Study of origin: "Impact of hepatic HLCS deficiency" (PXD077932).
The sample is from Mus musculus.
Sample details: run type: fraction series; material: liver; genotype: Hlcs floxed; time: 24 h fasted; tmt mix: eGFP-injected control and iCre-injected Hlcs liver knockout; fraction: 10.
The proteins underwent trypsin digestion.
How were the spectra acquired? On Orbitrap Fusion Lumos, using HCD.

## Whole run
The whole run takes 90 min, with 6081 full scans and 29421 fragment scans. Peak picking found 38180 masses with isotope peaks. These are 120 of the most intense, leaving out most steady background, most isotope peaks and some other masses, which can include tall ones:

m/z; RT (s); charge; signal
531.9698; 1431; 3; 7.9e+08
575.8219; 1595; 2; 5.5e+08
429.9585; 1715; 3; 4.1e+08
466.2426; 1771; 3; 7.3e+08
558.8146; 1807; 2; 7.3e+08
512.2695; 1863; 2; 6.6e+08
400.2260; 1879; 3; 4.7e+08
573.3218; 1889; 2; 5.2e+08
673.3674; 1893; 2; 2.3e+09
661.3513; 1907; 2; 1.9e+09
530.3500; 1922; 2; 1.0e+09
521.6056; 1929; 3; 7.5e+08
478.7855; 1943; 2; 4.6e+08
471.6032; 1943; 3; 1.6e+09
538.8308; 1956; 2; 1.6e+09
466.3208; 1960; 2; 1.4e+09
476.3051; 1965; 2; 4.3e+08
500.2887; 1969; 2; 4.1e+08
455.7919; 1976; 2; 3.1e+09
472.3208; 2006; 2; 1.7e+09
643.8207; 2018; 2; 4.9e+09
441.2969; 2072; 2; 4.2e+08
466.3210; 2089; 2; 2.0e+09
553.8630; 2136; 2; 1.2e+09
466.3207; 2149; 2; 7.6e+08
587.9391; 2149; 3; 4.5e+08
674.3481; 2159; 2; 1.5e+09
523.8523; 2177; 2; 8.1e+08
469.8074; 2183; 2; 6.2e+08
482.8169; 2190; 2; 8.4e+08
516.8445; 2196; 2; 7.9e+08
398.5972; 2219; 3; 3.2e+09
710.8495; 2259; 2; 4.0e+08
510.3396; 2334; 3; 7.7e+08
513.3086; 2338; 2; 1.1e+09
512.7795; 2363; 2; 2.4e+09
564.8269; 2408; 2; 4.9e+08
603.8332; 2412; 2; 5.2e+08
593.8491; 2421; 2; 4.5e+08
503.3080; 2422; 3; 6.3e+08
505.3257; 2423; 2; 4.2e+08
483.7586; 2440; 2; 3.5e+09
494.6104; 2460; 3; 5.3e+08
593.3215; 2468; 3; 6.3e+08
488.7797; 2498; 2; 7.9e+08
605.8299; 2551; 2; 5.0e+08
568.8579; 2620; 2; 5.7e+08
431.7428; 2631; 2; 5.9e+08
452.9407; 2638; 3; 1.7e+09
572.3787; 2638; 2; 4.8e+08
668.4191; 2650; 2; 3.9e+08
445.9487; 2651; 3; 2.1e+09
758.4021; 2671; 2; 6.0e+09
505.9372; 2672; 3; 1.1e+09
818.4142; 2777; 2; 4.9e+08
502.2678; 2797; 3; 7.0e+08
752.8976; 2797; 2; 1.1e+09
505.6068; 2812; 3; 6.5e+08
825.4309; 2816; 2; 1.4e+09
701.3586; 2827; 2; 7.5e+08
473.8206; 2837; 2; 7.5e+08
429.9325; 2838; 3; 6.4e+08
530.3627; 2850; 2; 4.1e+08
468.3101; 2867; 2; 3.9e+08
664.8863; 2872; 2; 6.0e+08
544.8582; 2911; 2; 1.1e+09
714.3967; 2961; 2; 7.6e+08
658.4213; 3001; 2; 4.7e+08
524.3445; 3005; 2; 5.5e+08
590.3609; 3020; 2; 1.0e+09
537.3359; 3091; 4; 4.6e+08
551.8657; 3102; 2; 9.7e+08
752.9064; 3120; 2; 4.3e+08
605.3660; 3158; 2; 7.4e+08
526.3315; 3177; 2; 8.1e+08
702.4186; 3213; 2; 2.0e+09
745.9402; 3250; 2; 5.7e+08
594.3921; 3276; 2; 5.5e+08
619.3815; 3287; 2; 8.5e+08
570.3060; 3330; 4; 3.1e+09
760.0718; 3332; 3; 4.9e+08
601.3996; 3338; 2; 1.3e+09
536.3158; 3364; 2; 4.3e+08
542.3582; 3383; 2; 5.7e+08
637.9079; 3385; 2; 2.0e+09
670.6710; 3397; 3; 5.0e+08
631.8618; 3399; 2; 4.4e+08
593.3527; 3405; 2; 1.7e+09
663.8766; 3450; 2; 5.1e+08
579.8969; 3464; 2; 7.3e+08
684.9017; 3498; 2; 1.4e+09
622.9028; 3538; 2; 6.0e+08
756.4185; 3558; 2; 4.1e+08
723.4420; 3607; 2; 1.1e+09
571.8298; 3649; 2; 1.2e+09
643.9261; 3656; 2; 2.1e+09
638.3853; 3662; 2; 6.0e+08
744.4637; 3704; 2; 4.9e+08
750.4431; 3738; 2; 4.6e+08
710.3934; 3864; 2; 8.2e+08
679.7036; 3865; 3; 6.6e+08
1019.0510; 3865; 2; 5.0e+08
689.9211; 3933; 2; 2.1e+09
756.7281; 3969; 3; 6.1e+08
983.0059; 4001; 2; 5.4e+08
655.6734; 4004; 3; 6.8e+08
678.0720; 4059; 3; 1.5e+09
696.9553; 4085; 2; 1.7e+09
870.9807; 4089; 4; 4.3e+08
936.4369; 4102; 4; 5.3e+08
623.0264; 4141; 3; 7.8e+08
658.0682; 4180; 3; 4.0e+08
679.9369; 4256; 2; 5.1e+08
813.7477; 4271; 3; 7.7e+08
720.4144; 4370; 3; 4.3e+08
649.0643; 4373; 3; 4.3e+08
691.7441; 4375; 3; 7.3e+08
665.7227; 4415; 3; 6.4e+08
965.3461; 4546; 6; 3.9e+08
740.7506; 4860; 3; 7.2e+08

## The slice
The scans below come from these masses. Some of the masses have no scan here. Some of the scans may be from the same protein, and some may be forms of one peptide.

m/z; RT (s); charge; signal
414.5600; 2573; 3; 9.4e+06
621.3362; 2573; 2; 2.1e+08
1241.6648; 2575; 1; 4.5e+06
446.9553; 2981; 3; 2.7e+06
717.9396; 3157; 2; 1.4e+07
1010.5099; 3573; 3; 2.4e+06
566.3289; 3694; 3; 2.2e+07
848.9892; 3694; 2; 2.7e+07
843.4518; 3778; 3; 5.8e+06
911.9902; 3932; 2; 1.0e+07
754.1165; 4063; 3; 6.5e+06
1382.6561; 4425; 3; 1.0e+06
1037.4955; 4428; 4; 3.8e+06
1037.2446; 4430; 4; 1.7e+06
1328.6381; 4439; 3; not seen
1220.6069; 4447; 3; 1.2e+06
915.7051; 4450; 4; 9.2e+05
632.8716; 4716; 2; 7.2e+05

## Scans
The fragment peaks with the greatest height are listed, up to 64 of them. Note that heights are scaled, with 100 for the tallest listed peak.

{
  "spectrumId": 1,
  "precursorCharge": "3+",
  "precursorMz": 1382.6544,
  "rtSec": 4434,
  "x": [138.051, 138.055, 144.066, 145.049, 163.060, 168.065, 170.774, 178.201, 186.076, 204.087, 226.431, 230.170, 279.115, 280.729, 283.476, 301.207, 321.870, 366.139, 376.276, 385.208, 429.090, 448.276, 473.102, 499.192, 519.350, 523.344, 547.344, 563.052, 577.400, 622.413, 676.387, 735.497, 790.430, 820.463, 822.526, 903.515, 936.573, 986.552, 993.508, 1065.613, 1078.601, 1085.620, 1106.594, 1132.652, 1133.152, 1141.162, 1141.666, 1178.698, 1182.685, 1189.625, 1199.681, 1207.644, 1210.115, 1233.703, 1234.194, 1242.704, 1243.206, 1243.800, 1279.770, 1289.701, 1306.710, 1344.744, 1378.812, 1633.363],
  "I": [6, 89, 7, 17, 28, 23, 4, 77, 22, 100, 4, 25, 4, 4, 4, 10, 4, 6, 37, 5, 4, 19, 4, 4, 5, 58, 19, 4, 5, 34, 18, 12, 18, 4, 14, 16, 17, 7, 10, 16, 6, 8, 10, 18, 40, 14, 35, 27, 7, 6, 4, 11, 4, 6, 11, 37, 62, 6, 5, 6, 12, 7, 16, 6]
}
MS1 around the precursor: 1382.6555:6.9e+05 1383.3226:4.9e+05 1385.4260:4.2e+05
Matched peaks: 138.06 -> HexNAc fragment | 144.07 -> HexNAc fragment | 168.07 -> HexNAc-2H2O | 186.08 -> HexNAc-H2O | 204.09 -> HexNAc | 230.17 -> intact tag | 301.21 -> b1 | 366.14 -> HexHexNAc | 376.28 -> y1 | 448.28 -> b2 | 519.35 -> a3 | 523.34 -> y2 | 547.34 -> b3 | 622.41 -> y3 | 676.39 -> b4 | 735.50 -> y4 | 790.43 -> b5 | 822.53 -> y5 | 903.52 -> b6 | 936.57 -> y6 | 986.55 -> b7-H2O | 1065.61 -> y7 | 1085.62 -> b8-H2O | 1141.16 -> Y0^2+ | 1141.67 -> Y0^2+ isotope | 1178.70 -> y8 | 1199.68 -> b9-NH3 | 1242.70 -> Y1^2+ | 1243.21 -> Y1^2+ isotope | 1378.81 -> y10
Best hit: (tmt)-AFVEN(HexNAc2Hex9)ITVLENSLVFK(tmt)
ID confidence: highly likely
Close rivals: none
From: Major urinary protein 3 (Mup3, P04939)

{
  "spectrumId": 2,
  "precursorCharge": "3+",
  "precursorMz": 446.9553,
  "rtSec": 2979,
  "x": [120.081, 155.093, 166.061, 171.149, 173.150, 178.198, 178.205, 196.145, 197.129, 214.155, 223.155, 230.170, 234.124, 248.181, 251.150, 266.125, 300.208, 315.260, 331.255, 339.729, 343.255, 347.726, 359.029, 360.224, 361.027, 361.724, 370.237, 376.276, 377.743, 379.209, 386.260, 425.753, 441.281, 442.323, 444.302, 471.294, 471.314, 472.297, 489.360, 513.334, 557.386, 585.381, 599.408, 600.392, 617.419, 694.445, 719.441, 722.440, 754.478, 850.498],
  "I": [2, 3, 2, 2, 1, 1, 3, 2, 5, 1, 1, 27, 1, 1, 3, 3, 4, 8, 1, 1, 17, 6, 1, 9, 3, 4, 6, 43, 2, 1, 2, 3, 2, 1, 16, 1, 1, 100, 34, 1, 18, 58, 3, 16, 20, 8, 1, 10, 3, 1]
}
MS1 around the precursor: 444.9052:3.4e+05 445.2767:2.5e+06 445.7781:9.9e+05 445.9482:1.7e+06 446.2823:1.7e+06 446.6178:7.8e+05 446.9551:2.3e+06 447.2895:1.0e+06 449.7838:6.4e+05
Matched peaks: 223.16 -> int. LH-CO | 230.17 -> intact tag | 251.15 -> int. LH | 266.13 -> int. HQ | 315.26 -> a1 | 343.26 -> b1 | 361.72 -> b4^2+ | 376.28 -> y1 | 377.74 -> y4^2+ | 379.21 -> int. LHQ | 425.75 -> b5^2+ | 441.28 -> p-NH3^3+ | 444.30 -> a2 | 472.30 -> b2 | 489.36 -> y2 | 557.39 -> a3 | 585.38 -> b3 | 599.41 -> y3-H2O | 600.39 -> y3-NH3 | 617.42 -> y3 | 694.45 -> a4 | 722.44 -> b4 | 754.48 -> y4 | 850.50 -> b5
Best hit: (tmt)-LELHQLK(tmt)
ID confidence: almost certain
Close rivals: none
From: Mitochondrial calcium uniporter regulator 1 (Mcur1, Q9CXD6)

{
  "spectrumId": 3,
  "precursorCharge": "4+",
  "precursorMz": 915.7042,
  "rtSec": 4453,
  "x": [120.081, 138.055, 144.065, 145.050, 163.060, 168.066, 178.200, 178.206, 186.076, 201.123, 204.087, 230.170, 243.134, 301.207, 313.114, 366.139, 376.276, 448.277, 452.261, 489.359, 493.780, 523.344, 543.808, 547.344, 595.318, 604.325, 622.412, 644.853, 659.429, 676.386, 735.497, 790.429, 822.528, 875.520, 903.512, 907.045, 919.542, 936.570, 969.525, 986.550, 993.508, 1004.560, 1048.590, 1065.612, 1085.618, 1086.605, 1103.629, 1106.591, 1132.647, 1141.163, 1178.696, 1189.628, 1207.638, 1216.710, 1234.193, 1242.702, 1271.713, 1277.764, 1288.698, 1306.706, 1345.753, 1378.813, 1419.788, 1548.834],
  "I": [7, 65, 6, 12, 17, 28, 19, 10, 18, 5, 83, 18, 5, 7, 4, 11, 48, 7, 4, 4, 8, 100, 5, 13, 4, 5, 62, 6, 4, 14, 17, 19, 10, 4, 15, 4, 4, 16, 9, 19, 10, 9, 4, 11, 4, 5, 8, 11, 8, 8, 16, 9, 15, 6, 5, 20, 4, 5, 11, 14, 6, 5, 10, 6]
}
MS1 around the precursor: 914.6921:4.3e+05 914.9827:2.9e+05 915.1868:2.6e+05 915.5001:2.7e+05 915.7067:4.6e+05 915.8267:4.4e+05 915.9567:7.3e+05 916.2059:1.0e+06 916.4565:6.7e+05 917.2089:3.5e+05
Matched peaks: 120.08 -> imm(F) | 138.06 -> HexNAc fragment | 144.07 -> HexNAc fragment | 168.07 -> HexNAc-2H2O | 186.08 -> HexNAc-H2O | 201.12 -> int. TV | 204.09 -> HexNAc | 230.17 -> intact tag | 243.13 -> int. LE | 301.21 -> b1 | 366.14 -> HexHexNAc | 376.28 -> y1 | 448.28 -> b2 | 523.34 -> y2 | 547.34 -> b3 | 622.41 -> y3 | 676.39 -> b4 | 735.50 -> y4 | 790.43 -> b5 | 822.53 -> y5 | 875.52 -> a6 | 903.51 -> b6 | 919.54 -> y6-NH3 | 936.57 -> y6 | 986.55 -> b7-H2O | 1004.56 -> b7 | 1048.59 -> y7-NH3 | 1065.61 -> y7 | 1085.62 -> b8-H2O | 1086.61 -> b8-NH3 | 1103.63 -> b8 | 1141.16 -> Y0^2+ | 1178.70 -> y8 | 1216.71 -> b9 | 1242.70 -> Y1^2+ | 1277.76 -> y9 | 1345.75 -> b10 | 1378.81 -> y10
Best hit: (tmt)-AFVEN(HexNAc2Hex6)ITVLENSLVFK(tmt)
ID confidence: highly likely
Close rivals: none
From: Major urinary protein 3 (Mup3, P04939)

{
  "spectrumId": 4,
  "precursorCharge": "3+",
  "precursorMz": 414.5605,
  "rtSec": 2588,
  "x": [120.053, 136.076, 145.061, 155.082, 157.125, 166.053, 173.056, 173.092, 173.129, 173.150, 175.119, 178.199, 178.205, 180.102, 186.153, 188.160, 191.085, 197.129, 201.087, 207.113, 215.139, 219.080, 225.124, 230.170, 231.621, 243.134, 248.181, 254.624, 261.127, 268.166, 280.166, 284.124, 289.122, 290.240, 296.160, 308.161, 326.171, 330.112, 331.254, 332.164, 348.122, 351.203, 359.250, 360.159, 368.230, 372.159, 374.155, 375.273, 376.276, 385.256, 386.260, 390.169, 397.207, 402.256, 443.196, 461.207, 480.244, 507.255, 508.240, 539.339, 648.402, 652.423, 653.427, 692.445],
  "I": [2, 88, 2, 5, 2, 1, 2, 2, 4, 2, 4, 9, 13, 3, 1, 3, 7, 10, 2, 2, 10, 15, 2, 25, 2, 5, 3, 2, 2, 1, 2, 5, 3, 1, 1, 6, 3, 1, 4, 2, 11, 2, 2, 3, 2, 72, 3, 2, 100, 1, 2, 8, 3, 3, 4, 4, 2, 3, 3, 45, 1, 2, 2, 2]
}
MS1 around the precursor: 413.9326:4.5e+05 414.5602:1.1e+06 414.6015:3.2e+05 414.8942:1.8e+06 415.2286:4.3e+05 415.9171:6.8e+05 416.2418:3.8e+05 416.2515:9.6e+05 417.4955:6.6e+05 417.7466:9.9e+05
Matched peaks: 136.08 -> imm(Y) | 173.09 -> int. AE-CO | 191.09 -> int. M(ox)A-CO | 201.09 -> int. AE | 215.14 -> a2 | 219.08 -> int. M(ox)A | 225.12 -> b2-H2O | 230.17 -> intact tag | 243.13 -> b2 | 261.13 -> int. IM(ox) | 326.17 -> b3-CH4SO | 330.11 -> int. M(ox)AE-H2O | 332.16 -> int. IM(ox)A | 348.12 -> int. M(ox)AE | 359.25 -> y1-NH3 | 372.16 -> b3-H2O | 376.28 -> y1 | 390.17 -> b3 | 397.21 -> b4-CH4SO | 443.20 -> b4-H2O | 461.21 -> b4 | 539.34 -> y2 | 652.42 -> y3
Best hit: EIM(ox)AEIYK(tmt)
ID confidence: almost certain
Close rivals: none
From: Cathepsin B (Ctsb, P10605)

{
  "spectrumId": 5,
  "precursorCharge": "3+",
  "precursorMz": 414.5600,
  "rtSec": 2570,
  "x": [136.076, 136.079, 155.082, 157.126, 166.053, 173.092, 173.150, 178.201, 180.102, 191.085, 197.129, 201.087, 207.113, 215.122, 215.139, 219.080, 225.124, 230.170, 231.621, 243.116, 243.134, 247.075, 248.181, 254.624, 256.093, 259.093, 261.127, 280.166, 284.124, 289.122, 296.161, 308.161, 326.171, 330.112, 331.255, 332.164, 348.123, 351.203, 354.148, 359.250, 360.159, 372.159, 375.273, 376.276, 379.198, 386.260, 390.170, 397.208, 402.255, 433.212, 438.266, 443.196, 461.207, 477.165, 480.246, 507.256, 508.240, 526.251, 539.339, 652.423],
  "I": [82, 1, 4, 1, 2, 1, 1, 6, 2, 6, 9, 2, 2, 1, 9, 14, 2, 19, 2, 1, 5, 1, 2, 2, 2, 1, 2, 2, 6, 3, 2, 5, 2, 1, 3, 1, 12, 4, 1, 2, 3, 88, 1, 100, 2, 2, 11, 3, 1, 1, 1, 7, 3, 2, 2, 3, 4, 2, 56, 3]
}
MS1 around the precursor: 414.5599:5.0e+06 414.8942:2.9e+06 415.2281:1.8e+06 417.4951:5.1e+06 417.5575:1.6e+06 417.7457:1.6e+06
Same precursor as scan 4 and at about the same time. Recurring here: scan 4's b2, b3, b4, y1, y2 and y3.
Matched peaks: 136.08 -> imm(Y) | 173.09 -> int. AE-CO | 191.09 -> int. M(ox)A-CO | 201.09 -> int. AE | 215.14 -> a2 | 219.08 -> int. M(ox)A | 225.12 -> b2-H2O | 230.17 -> intact tag | 243.13 -> b2 | 261.13 -> int. IM(ox) | 326.17 -> b3-CH4SO | 330.11 -> int. M(ox)AE-H2O | 332.16 -> int. IM(ox)A | 348.12 -> int. M(ox)AE | 359.25 -> y1-NH3 | 372.16 -> b3-H2O | 376.28 -> y1 | 390.17 -> b3 | 397.21 -> b4-CH4SO | 433.21 -> a4 | 443.20 -> b4-H2O | 461.21 -> b4 | 526.25 -> b5-CH4SO | 539.34 -> y2 | 652.42 -> y3
Best hit: EIM(ox)AEIYK(tmt)
ID confidence: almost certain
Close rivals: none
From: Cathepsin B (Ctsb, P10605)

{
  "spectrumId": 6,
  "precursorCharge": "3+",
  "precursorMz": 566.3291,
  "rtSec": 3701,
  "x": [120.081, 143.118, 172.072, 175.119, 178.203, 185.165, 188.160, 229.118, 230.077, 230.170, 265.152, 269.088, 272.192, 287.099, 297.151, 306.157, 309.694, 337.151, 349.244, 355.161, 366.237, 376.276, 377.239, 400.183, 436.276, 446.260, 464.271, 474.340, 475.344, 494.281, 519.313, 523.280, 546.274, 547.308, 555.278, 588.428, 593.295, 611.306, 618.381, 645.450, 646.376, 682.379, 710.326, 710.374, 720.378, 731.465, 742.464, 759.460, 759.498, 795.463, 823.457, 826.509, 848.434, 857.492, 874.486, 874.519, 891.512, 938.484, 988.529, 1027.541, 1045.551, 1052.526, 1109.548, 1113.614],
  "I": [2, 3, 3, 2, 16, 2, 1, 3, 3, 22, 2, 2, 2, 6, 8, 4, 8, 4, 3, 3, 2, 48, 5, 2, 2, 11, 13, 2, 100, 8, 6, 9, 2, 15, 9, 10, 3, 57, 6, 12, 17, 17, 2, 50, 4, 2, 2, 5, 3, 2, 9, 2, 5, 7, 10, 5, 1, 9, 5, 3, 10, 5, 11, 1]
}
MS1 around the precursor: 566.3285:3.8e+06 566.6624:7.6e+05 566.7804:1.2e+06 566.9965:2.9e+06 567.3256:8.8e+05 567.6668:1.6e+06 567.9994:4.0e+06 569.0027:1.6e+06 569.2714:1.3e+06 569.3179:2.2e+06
Matched peaks: 120.08 -> imm(F) | 172.07 -> int. NG | 229.12 -> int. ID | 230.08 -> int. DN | 230.17 -> intact tag | 287.10 -> int. DNG | 349.24 -> a1 | 376.28 -> y1 | 377.24 -> b1 | 400.18 -> int. IDNG | 436.28 -> a2 | 446.26 -> b2-H2O | 464.27 -> b2 | 475.34 -> y2 | 547.31 -> b3-CH4SO | 588.43 -> y3 | 593.30 -> b3-H2O | 611.31 -> b3 | 645.45 -> y4 | 646.38 -> b4-CH4SO | 682.38 -> a4 | 710.37 -> b4 | 742.46 -> y5-NH3 | 759.46 -> b5-CH4SO | 759.50 -> y5 | 795.46 -> a5 | 823.46 -> b5 | 857.49 -> y6-NH3 | 874.49 -> b6-CH4SO | 874.52 -> y6 | 938.48 -> b6 | 988.53 -> b7-CH4SO | 1045.55 -> b8-CH4SO | 1052.53 -> b7 | 1109.55 -> b8
Best hit: (tmt)-FSM(ox)VIDNGIVK(tmt)
ID confidence: almost certain
Close rivals: none
From: Peroxiredoxin-5, mitochondrial (Prdx5, P99029)

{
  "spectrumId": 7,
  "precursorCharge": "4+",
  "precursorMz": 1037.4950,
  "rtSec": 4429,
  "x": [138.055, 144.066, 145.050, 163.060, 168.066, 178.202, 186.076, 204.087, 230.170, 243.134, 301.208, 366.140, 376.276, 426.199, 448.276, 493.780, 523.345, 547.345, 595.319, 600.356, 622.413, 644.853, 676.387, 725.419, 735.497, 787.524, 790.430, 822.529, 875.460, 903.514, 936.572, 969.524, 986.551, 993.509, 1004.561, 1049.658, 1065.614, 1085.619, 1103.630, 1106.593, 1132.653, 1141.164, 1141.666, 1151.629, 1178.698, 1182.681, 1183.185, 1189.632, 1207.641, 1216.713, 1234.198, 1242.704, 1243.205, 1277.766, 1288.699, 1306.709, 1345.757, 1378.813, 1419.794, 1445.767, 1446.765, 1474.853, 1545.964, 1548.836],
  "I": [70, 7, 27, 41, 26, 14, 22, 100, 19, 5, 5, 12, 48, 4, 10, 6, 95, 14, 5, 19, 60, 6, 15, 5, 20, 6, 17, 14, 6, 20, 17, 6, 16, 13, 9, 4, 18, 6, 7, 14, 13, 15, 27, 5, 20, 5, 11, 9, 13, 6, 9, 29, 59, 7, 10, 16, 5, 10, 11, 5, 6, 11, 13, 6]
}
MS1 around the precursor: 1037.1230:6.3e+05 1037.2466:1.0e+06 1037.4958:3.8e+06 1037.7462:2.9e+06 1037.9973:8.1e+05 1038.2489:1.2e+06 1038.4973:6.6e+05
Matched peaks: 138.06 -> HexNAc fragment | 144.07 -> HexNAc fragment | 168.07 -> HexNAc-2H2O | 186.08 -> HexNAc-H2O | 204.09 -> HexNAc | 230.17 -> intact tag | 243.13 -> int. LE | 301.21 -> b1 | 366.14 -> HexHexNAc | 376.28 -> y1 | 448.28 -> b2 | 523.35 -> y2 | 547.35 -> b3 | 622.41 -> y3 | 676.39 -> b4 | 735.50 -> y4 | 790.43 -> b5 | 822.53 -> y5 | 903.51 -> b6 | 936.57 -> y6 | 986.55 -> b7-H2O | 1004.56 -> b7 | 1065.61 -> y7 | 1085.62 -> b8-H2O | 1103.63 -> b8 | 1141.16 -> Y0^2+ | 1141.67 -> Y0^2+ isotope | 1178.70 -> y8 | 1216.71 -> b9 | 1242.70 -> Y1^2+ | 1243.21 -> Y1^2+ isotope | 1277.77 -> y9 | 1345.76 -> b10 | 1378.81 -> y10
Best hit: (tmt)-AFVEN(HexNAc2Hex9)ITVLENSLVFK(tmt) isolated at M+1
ID confidence: highly likely
Close rivals: none
From: Major urinary protein 3 (Mup3, P04939)

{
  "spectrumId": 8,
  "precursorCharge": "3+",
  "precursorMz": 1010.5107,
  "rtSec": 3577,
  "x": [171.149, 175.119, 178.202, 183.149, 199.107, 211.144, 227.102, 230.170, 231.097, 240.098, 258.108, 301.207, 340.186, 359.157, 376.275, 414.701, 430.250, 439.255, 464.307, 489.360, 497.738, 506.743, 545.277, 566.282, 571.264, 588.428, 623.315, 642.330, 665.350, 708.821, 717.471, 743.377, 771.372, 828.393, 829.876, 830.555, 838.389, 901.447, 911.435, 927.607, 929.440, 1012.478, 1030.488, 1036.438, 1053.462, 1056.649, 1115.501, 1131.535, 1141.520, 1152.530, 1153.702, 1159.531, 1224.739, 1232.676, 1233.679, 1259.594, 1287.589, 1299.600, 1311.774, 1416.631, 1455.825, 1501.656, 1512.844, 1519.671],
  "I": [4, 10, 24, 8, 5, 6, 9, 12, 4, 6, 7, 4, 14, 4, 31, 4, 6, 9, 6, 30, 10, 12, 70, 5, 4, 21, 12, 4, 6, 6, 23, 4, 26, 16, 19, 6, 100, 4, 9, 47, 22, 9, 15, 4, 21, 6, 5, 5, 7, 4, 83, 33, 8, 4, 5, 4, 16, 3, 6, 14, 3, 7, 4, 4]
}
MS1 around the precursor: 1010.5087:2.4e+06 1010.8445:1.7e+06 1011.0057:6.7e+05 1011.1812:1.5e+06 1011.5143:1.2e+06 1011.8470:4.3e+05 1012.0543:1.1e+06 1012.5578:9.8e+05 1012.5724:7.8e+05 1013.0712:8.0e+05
Matched peaks: 183.15 -> int. PL-CO | 199.11 -> int. PE-CO | 211.14 -> int. PL | 227.10 -> int. PE | 230.17 -> intact tag | 231.10 -> int. TE | 240.10 -> int. EQ-H2O | 258.11 -> int. EQ | 301.21 -> b1 | 340.19 -> int. EPL | 359.16 -> int. TEQ | 376.28 -> y1 | 430.25 -> b2 | 439.26 -> int. PLEV | 464.31 -> y6^2+ | 489.36 -> y2 | 545.28 -> b3 | 566.28 -> int. PEPLE | 588.43 -> y3 | 642.33 -> b4 | 665.35 -> int. PEPLEV | 717.47 -> y4 | 743.38 -> a5 | 771.37 -> b5 | 828.39 -> b6 | 830.56 -> y5 | 901.45 -> a7 | 911.44 -> b7-H2O | 927.61 -> y6 | 929.44 -> b7 | 1012.48 -> b8-H2O | 1030.49 -> b8 | 1056.65 -> y7 | 1131.54 -> a9 | 1141.52 -> b9-H2O | 1153.70 -> y8 | 1159.53 -> b9 | 1224.74 -> y9 | 1259.59 -> a10 | 1287.59 -> b10 | 1311.77 -> y10 | 1416.63 -> b11 | 1455.83 -> y12 | 1512.84 -> y13
Best hit: (tmt)-AEDPEGTTEQETGGSSAPEPLEVIK(tmt)
ID confidence: almost certain
Close rivals: none
From: Kelch domain-containing protein 4 (Klhdc4, Q921I2)

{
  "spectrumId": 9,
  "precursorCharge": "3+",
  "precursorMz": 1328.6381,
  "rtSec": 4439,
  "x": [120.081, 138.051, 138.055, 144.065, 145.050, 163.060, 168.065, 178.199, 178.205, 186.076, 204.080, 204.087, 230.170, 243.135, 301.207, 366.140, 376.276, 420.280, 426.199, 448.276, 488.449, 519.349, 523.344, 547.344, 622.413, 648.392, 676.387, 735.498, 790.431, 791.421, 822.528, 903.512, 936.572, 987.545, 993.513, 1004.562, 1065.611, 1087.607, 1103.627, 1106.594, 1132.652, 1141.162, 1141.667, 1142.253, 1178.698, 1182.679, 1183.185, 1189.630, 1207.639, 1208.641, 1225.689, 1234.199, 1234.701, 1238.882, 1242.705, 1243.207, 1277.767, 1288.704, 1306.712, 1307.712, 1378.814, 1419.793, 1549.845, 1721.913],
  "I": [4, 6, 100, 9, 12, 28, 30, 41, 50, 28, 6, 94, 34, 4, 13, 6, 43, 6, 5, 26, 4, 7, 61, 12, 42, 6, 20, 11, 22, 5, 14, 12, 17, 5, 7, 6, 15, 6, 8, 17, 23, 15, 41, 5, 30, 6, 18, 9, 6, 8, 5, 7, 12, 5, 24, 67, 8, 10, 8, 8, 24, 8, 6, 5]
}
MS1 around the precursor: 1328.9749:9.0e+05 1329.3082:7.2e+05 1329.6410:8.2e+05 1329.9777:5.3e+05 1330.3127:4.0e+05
Matched peaks: 120.08 -> imm(F) | 138.06 -> HexNAc fragment | 144.07 -> HexNAc fragment | 168.07 -> HexNAc-2H2O | 186.08 -> HexNAc-H2O | 204.09 -> HexNAc | 230.17 -> intact tag | 243.14 -> int. LE | 301.21 -> b1 | 366.14 -> HexHexNAc | 376.28 -> y1 | 420.28 -> a2 | 448.28 -> b2 | 519.35 -> a3 | 523.34 -> y2 | 547.34 -> b3 | 622.41 -> y3 | 648.39 -> a4 | 676.39 -> b4 | 735.50 -> y4 | 790.43 -> b5 | 822.53 -> y5 | 903.51 -> b6 | 936.57 -> y6 | 1004.56 -> b7 | 1065.61 -> y7 | 1103.63 -> b8 | 1141.16 -> Y0^2+ | 1178.70 -> y8 | 1242.71 -> Y1^2+ | 1243.21 -> Y1^2+ isotope | 1277.77 -> y9 | 1378.81 -> y10
Best hit: (tmt)-AFVEN(HexNAc2Hex8)ITVLENSLVFK(tmt)
ID confidence: highly likely
Close rivals: none
From: Major urinary protein 3 (Mup3, P04939)

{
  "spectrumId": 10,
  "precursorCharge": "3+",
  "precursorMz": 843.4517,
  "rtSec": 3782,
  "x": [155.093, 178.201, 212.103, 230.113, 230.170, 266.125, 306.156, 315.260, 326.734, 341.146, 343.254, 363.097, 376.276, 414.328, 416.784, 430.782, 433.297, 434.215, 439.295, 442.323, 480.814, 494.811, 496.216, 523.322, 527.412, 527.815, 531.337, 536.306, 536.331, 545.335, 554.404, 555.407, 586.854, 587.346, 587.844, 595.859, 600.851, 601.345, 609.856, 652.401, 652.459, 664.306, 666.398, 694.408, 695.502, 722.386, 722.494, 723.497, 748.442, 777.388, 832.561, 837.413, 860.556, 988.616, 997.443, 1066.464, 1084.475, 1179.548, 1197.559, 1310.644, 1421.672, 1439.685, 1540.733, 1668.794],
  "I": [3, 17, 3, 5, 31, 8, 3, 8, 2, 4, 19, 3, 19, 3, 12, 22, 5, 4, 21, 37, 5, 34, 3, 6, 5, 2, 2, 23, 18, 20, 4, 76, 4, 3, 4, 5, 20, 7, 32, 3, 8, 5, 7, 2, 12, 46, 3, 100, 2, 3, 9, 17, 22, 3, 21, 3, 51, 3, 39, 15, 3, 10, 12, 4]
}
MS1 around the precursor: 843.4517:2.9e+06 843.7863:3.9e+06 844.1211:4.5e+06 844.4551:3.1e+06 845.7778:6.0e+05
Matched peaks: 212.10 -> int. QT-H2O | 230.11 -> int. QT | 230.17 -> intact tag | 266.13 -> int. HQ | 306.16 -> int. PAH | 315.26 -> a1 | 343.25 -> b1 | 363.10 -> int. SC(cam)D | 376.28 -> y1 | 414.33 -> a2 | 430.78 -> b6^2+ | 434.22 -> int. PAHQ | 442.32 -> b2 | 494.81 -> b7^2+ | 496.22 -> int. HQTE | 527.41 -> a3 | 536.31 -> y2 | 536.33 -> b8-H2O^2+ | 545.34 -> b8^2+ | 555.41 -> b3 | 600.85 -> b9-H2O^2+ | 601.35 -> b9-NH3^2+ | 609.86 -> b9^2+ | 652.46 -> b4 | 664.31 -> int. PAHQTE | 666.40 -> b10^2+ | 695.50 -> a5 | 722.39 -> y3 | 723.50 -> b5 | 832.56 -> a6 | 837.41 -> y4 | 860.56 -> b6 | 988.62 -> b7 | 997.44 -> y5 | 1066.46 -> y6-H2O | 1084.48 -> y6 | 1179.55 -> y7-H2O | 1197.56 -> y7 | 1310.64 -> y8 | 1421.67 -> y9-H2O | 1439.69 -> y9 | 1540.73 -> y10 | 1668.79 -> y11
Best hit: (tmt)-IVIPAHQTEILSC(cam)DWC(cam)K(tmt)
ID confidence: almost certain
Close rivals: none
From: Peroxisomal targeting signal 2 receptor (Pex7, P97865)

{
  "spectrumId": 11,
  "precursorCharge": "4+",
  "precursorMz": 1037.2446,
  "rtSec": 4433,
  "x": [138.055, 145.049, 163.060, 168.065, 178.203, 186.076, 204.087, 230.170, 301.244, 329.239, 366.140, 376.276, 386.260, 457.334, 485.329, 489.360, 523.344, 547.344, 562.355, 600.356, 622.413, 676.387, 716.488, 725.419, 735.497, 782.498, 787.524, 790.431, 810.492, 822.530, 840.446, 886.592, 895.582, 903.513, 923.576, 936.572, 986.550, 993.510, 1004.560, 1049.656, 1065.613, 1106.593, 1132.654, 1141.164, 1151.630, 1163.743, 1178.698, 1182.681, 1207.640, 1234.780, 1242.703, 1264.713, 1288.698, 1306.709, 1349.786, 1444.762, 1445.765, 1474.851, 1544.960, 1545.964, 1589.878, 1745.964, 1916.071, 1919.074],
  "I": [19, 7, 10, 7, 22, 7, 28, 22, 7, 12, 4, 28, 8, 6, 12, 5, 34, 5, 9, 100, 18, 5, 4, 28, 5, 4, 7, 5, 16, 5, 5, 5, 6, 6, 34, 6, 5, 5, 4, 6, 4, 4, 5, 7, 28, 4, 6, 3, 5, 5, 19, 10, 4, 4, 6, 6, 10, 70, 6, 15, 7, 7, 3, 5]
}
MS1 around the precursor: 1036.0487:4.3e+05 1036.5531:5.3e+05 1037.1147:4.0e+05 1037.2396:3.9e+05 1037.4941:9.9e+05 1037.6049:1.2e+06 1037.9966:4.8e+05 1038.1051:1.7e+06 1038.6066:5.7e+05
Matched peaks: 138.06 -> HexNAc fragment | 168.07 -> HexNAc-2H2O | 186.08 -> HexNAc-H2O | 204.09 -> HexNAc | 230.17 -> intact tag | 366.14 -> HexHexNAc | 376.28 -> y1 | 523.34 -> y2 | 547.34 -> b3 | 622.41 -> y3 | 676.39 -> b4 | 735.50 -> y4 | 790.43 -> b5 | 822.53 -> y5 | 903.51 -> b6 | 936.57 -> y6 | 986.55 -> b7-H2O | 1004.56 -> b7 | 1065.61 -> y7 | 1141.16 -> Y0^2+ | 1178.70 -> y8 | 1242.70 -> Y1^2+
Best hit: (tmt)-AFVEN(HexNAc2Hex9)ITVLENSLVFK(tmt)
ID confidence: highly likely
Close rivals: none
From: Major urinary protein 3 (Mup3, P04939)

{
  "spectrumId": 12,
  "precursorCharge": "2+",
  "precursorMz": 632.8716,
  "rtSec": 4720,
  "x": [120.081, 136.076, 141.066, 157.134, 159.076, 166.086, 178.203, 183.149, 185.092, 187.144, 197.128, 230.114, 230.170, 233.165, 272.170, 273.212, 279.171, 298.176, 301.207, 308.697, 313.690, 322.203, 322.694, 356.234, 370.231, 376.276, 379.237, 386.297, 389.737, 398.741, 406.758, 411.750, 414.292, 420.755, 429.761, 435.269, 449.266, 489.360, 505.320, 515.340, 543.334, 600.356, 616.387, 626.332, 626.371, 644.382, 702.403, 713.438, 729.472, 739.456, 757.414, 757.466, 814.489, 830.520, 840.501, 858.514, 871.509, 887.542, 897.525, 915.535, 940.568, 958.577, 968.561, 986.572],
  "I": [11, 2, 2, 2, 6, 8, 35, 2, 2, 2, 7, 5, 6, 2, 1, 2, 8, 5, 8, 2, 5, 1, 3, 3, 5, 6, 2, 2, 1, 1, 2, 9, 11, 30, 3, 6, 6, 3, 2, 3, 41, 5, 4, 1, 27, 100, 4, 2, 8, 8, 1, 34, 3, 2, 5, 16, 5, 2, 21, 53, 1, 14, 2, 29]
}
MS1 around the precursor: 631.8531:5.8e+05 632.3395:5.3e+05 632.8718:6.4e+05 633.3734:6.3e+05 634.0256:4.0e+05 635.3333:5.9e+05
Matched peaks: 120.08 -> imm(F) | 141.07 -> int. TG-H2O | 159.08 -> int. TG | 166.09 -> y1 | 230.11 -> int. TGA | 230.17 -> intact tag | 273.21 -> a1 | 279.17 -> y2 | 301.21 -> b1 | 386.30 -> a2 | 414.29 -> b2 | 515.34 -> a3 | 543.33 -> b3 | 616.39 -> a4 | 626.37 -> b4-H2O | 644.38 -> b4 | 729.47 -> a5 | 739.46 -> b5-H2O | 757.47 -> b5 | 830.52 -> a6 | 840.50 -> b6-H2O | 858.51 -> b6 | 887.54 -> a7 | 897.53 -> b7-H2O | 915.54 -> b7 | 958.58 -> a8 | 968.56 -> b8-H2O | 986.57 -> b8
Best hit: (tmt)-ALETLTGALF
ID confidence: almost certain
Close rivals: none
From: H/ACA ribonucleoprotein complex subunit DKC1 (Dkc1, Q9ESX5)

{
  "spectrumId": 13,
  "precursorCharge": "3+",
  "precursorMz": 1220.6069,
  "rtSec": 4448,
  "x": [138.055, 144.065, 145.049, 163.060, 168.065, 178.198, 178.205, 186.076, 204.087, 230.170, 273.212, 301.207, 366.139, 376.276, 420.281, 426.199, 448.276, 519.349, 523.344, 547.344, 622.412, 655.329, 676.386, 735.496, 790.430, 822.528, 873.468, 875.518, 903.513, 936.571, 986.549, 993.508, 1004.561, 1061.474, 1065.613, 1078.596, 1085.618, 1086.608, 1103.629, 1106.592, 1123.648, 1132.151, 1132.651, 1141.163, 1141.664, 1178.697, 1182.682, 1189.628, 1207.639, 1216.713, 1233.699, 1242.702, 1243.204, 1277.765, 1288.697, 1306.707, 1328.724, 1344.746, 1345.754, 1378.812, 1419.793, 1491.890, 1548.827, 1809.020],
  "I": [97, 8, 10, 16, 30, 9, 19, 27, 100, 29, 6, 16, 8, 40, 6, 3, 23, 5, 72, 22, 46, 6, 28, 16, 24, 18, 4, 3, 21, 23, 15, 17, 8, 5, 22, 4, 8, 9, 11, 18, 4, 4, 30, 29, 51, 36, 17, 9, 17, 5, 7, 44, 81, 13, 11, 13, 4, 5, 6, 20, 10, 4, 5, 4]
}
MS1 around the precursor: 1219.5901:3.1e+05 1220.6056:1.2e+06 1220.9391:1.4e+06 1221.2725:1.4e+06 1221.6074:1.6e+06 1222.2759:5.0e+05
Matched peaks: 138.06 -> HexNAc fragment | 144.07 -> HexNAc fragment | 168.07 -> HexNAc-2H2O | 186.08 -> HexNAc-H2O | 204.09 -> HexNAc | 230.17 -> intact tag | 273.21 -> a1 | 301.21 -> b1 | 366.14 -> HexHexNAc | 376.28 -> y1 | 420.28 -> a2 | 448.28 -> b2 | 519.35 -> a3 | 523.34 -> y2 | 547.34 -> b3 | 622.41 -> y3 | 676.39 -> b4 | 735.50 -> y4 | 790.43 -> b5 | 822.53 -> y5 | 875.52 -> a6 | 903.51 -> b6 | 936.57 -> y6 | 986.55 -> b7-H2O | 1004.56 -> b7 | 1065.61 -> y7 | 1085.62 -> b8-H2O | 1086.61 -> b8-NH3 | 1103.63 -> b8 | 1141.16 -> Y0^2+ | 1141.66 -> Y0^2+ isotope | 1178.70 -> y8 | 1216.71 -> b9 | 1242.70 -> Y1^2+ | 1243.20 -> Y1^2+ isotope | 1277.77 -> y9 | 1328.72 -> b10-NH3 | 1345.75 -> b10 | 1378.81 -> y10 | 1491.89 -> y11
Best hit: (tmt)-AFVEN(HexNAc2Hex6)ITVLENSLVFK(tmt)
ID confidence: highly likely
Close rivals: none
From: Major urinary protein 3 (Mup3, P04939)

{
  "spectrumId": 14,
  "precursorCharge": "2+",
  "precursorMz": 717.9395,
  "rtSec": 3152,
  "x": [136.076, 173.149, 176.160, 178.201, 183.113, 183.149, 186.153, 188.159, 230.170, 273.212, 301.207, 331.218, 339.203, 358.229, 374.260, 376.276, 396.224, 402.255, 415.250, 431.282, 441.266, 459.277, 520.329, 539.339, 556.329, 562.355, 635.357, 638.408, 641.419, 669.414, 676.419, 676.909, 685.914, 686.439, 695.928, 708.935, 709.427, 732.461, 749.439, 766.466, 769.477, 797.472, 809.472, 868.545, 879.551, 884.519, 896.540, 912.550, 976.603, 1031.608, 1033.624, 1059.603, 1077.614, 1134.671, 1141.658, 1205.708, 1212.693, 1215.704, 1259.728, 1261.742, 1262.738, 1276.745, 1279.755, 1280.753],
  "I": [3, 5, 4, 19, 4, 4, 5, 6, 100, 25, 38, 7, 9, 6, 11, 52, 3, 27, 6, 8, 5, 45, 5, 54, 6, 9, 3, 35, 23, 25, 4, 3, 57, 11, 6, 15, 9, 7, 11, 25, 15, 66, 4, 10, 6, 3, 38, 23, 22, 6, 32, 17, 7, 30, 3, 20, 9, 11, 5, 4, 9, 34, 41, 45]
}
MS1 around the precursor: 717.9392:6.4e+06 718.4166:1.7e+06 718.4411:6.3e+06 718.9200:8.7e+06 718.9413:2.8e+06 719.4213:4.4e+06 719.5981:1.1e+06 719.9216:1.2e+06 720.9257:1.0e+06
Matched peaks: 136.08 -> imm(Y) | 230.17 -> intact tag | 273.21 -> a1 | 301.21 -> b1 | 339.20 -> int. PLQ | 374.26 -> a2 | 376.28 -> y1 | 396.22 -> int. GPLQ | 402.26 -> b2 | 431.28 -> a3 | 441.27 -> b3-H2O | 459.28 -> b3 | 539.34 -> y2 | 556.33 -> b4 | 638.41 -> y3 | 641.42 -> a5 | 669.41 -> b5 | 708.94 -> p-H2O^2+ | 709.43 -> p-NH3^2+ | 749.44 -> y4-NH3 | 766.47 -> y4 | 769.48 -> a6 | 797.47 -> b6 | 868.55 -> a7 | 879.55 -> y5 | 896.54 -> b7 | 976.60 -> y6 | 1031.61 -> a8 | 1033.62 -> y7 | 1059.60 -> b8 | 1134.67 -> y8
Best hit: (tmt)-ATGPLQVYK(tmt)
ID confidence: almost certain
Close rivals: none
From: Peroxisomal targeting signal 2 receptor (Pex7, P97865)

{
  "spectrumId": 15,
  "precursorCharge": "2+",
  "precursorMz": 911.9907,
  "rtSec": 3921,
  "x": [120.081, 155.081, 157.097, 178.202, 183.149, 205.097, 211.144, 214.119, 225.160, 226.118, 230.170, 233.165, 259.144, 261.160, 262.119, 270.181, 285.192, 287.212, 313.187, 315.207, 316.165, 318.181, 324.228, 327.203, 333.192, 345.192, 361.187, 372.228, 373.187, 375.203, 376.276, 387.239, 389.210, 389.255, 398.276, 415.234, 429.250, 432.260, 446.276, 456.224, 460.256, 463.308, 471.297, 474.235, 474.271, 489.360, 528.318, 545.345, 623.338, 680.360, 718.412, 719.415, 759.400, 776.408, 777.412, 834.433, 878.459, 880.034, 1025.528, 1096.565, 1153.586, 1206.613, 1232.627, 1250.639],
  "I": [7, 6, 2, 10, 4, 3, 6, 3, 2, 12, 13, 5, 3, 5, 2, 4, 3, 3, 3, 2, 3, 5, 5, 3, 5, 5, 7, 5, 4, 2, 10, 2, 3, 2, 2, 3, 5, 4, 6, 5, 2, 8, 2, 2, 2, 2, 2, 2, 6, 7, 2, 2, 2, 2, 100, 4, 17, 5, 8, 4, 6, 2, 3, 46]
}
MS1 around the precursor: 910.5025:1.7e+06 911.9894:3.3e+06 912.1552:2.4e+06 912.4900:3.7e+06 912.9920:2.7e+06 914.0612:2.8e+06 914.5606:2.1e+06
Matched peaks: 120.08 -> imm(F) | 155.08 -> int. PG | 157.10 -> b2 | 205.10 -> int. FG | 226.12 -> int. PGA | 230.17 -> intact tag | 233.17 -> int. LF-CO | 261.16 -> int. LF | 270.18 -> b3 | 318.18 -> int. LFG | 373.19 -> int. PGAF | 376.28 -> y1 | 446.28 -> y2-NH3 | 463.31 -> y2 | 474.24 -> int. PGAFT | 474.27 -> b5 | 623.34 -> y3 | 680.36 -> y4 | 759.40 -> y5-H2O | 777.41 -> y5 | 878.46 -> y6 | 1025.53 -> y7 | 1096.57 -> y8 | 1153.59 -> y9 | 1232.63 -> y10-H2O | 1250.64 -> y10
Best hit: GVLFGVPGAFTPGC(cam)SK(tmt)
ID confidence: almost certain
Close rivals: none
From: Peroxiredoxin-5, mitochondrial (Prdx5, P99029)

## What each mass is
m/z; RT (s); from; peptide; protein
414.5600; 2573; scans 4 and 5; EIM(ox)AEIYK(tmt); Ctsb
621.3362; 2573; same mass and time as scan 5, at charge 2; EIM(ox)AEIYK(tmt); Ctsb
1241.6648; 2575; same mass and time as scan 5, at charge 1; EIM(ox)AEIYK(tmt); Ctsb
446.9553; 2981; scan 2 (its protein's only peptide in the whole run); (tmt)-LELHQLK(tmt); Mcur1 (rests on one peptide)
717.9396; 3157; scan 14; (tmt)-ATGPLQVYK(tmt); Pex7
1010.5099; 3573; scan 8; (tmt)-AEDPEGTTEQETGGSSAPEPLEVIK(tmt); Klhdc4
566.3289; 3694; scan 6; (tmt)-FSM(ox)VIDNGIVK(tmt); Prdx5
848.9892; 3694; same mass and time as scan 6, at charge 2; (tmt)-FSM(ox)VIDNGIVK(tmt); Prdx5
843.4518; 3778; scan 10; (tmt)-IVIPAHQTEILSC(cam)DWC(cam)K(tmt); Pex7
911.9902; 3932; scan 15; GVLFGVPGAFTPGC(cam)SK(tmt); Prdx5
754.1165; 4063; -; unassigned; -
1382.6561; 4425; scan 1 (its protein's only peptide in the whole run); (tmt)-AFVEN(HexNAc2Hex9)ITVLENSLVFK(tmt); Mup3 (rests on one peptide)
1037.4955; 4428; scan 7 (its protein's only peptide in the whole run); (tmt)-AFVEN(HexNAc2Hex9)ITVLENSLVFK(tmt) isolated at M+1; Mup3 (rests on one peptide)
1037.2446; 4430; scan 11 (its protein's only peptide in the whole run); (tmt)-AFVEN(HexNAc2Hex9)ITVLENSLVFK(tmt); Mup3 (rests on one peptide)
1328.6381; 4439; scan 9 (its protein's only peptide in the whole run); (tmt)-AFVEN(HexNAc2Hex8)ITVLENSLVFK(tmt); Mup3 (rests on one peptide)
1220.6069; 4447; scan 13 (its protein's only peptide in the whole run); (tmt)-AFVEN(HexNAc2Hex6)ITVLENSLVFK(tmt); Mup3 (rests on one peptide)
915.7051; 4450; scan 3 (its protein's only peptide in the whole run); (tmt)-AFVEN(HexNAc2Hex6)ITVLENSLVFK(tmt); Mup3 (rests on one peptide)
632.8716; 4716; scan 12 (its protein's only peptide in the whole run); (tmt)-ALETLTGALF; Dkc1 (rests on one peptide)

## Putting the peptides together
- Scans 6 and 15: 2 peptides of Peroxiredoxin-5, mitochondrial (Prdx5, P99029). These scans cover residues 83-98 and 177-187 of its 210 residues.
- Scans 10 and 14: 2 peptides of Peroxisomal targeting signal 2 receptor (Pex7, P97865). These scans cover residues 95-103 and 187-203 of its 318 residues.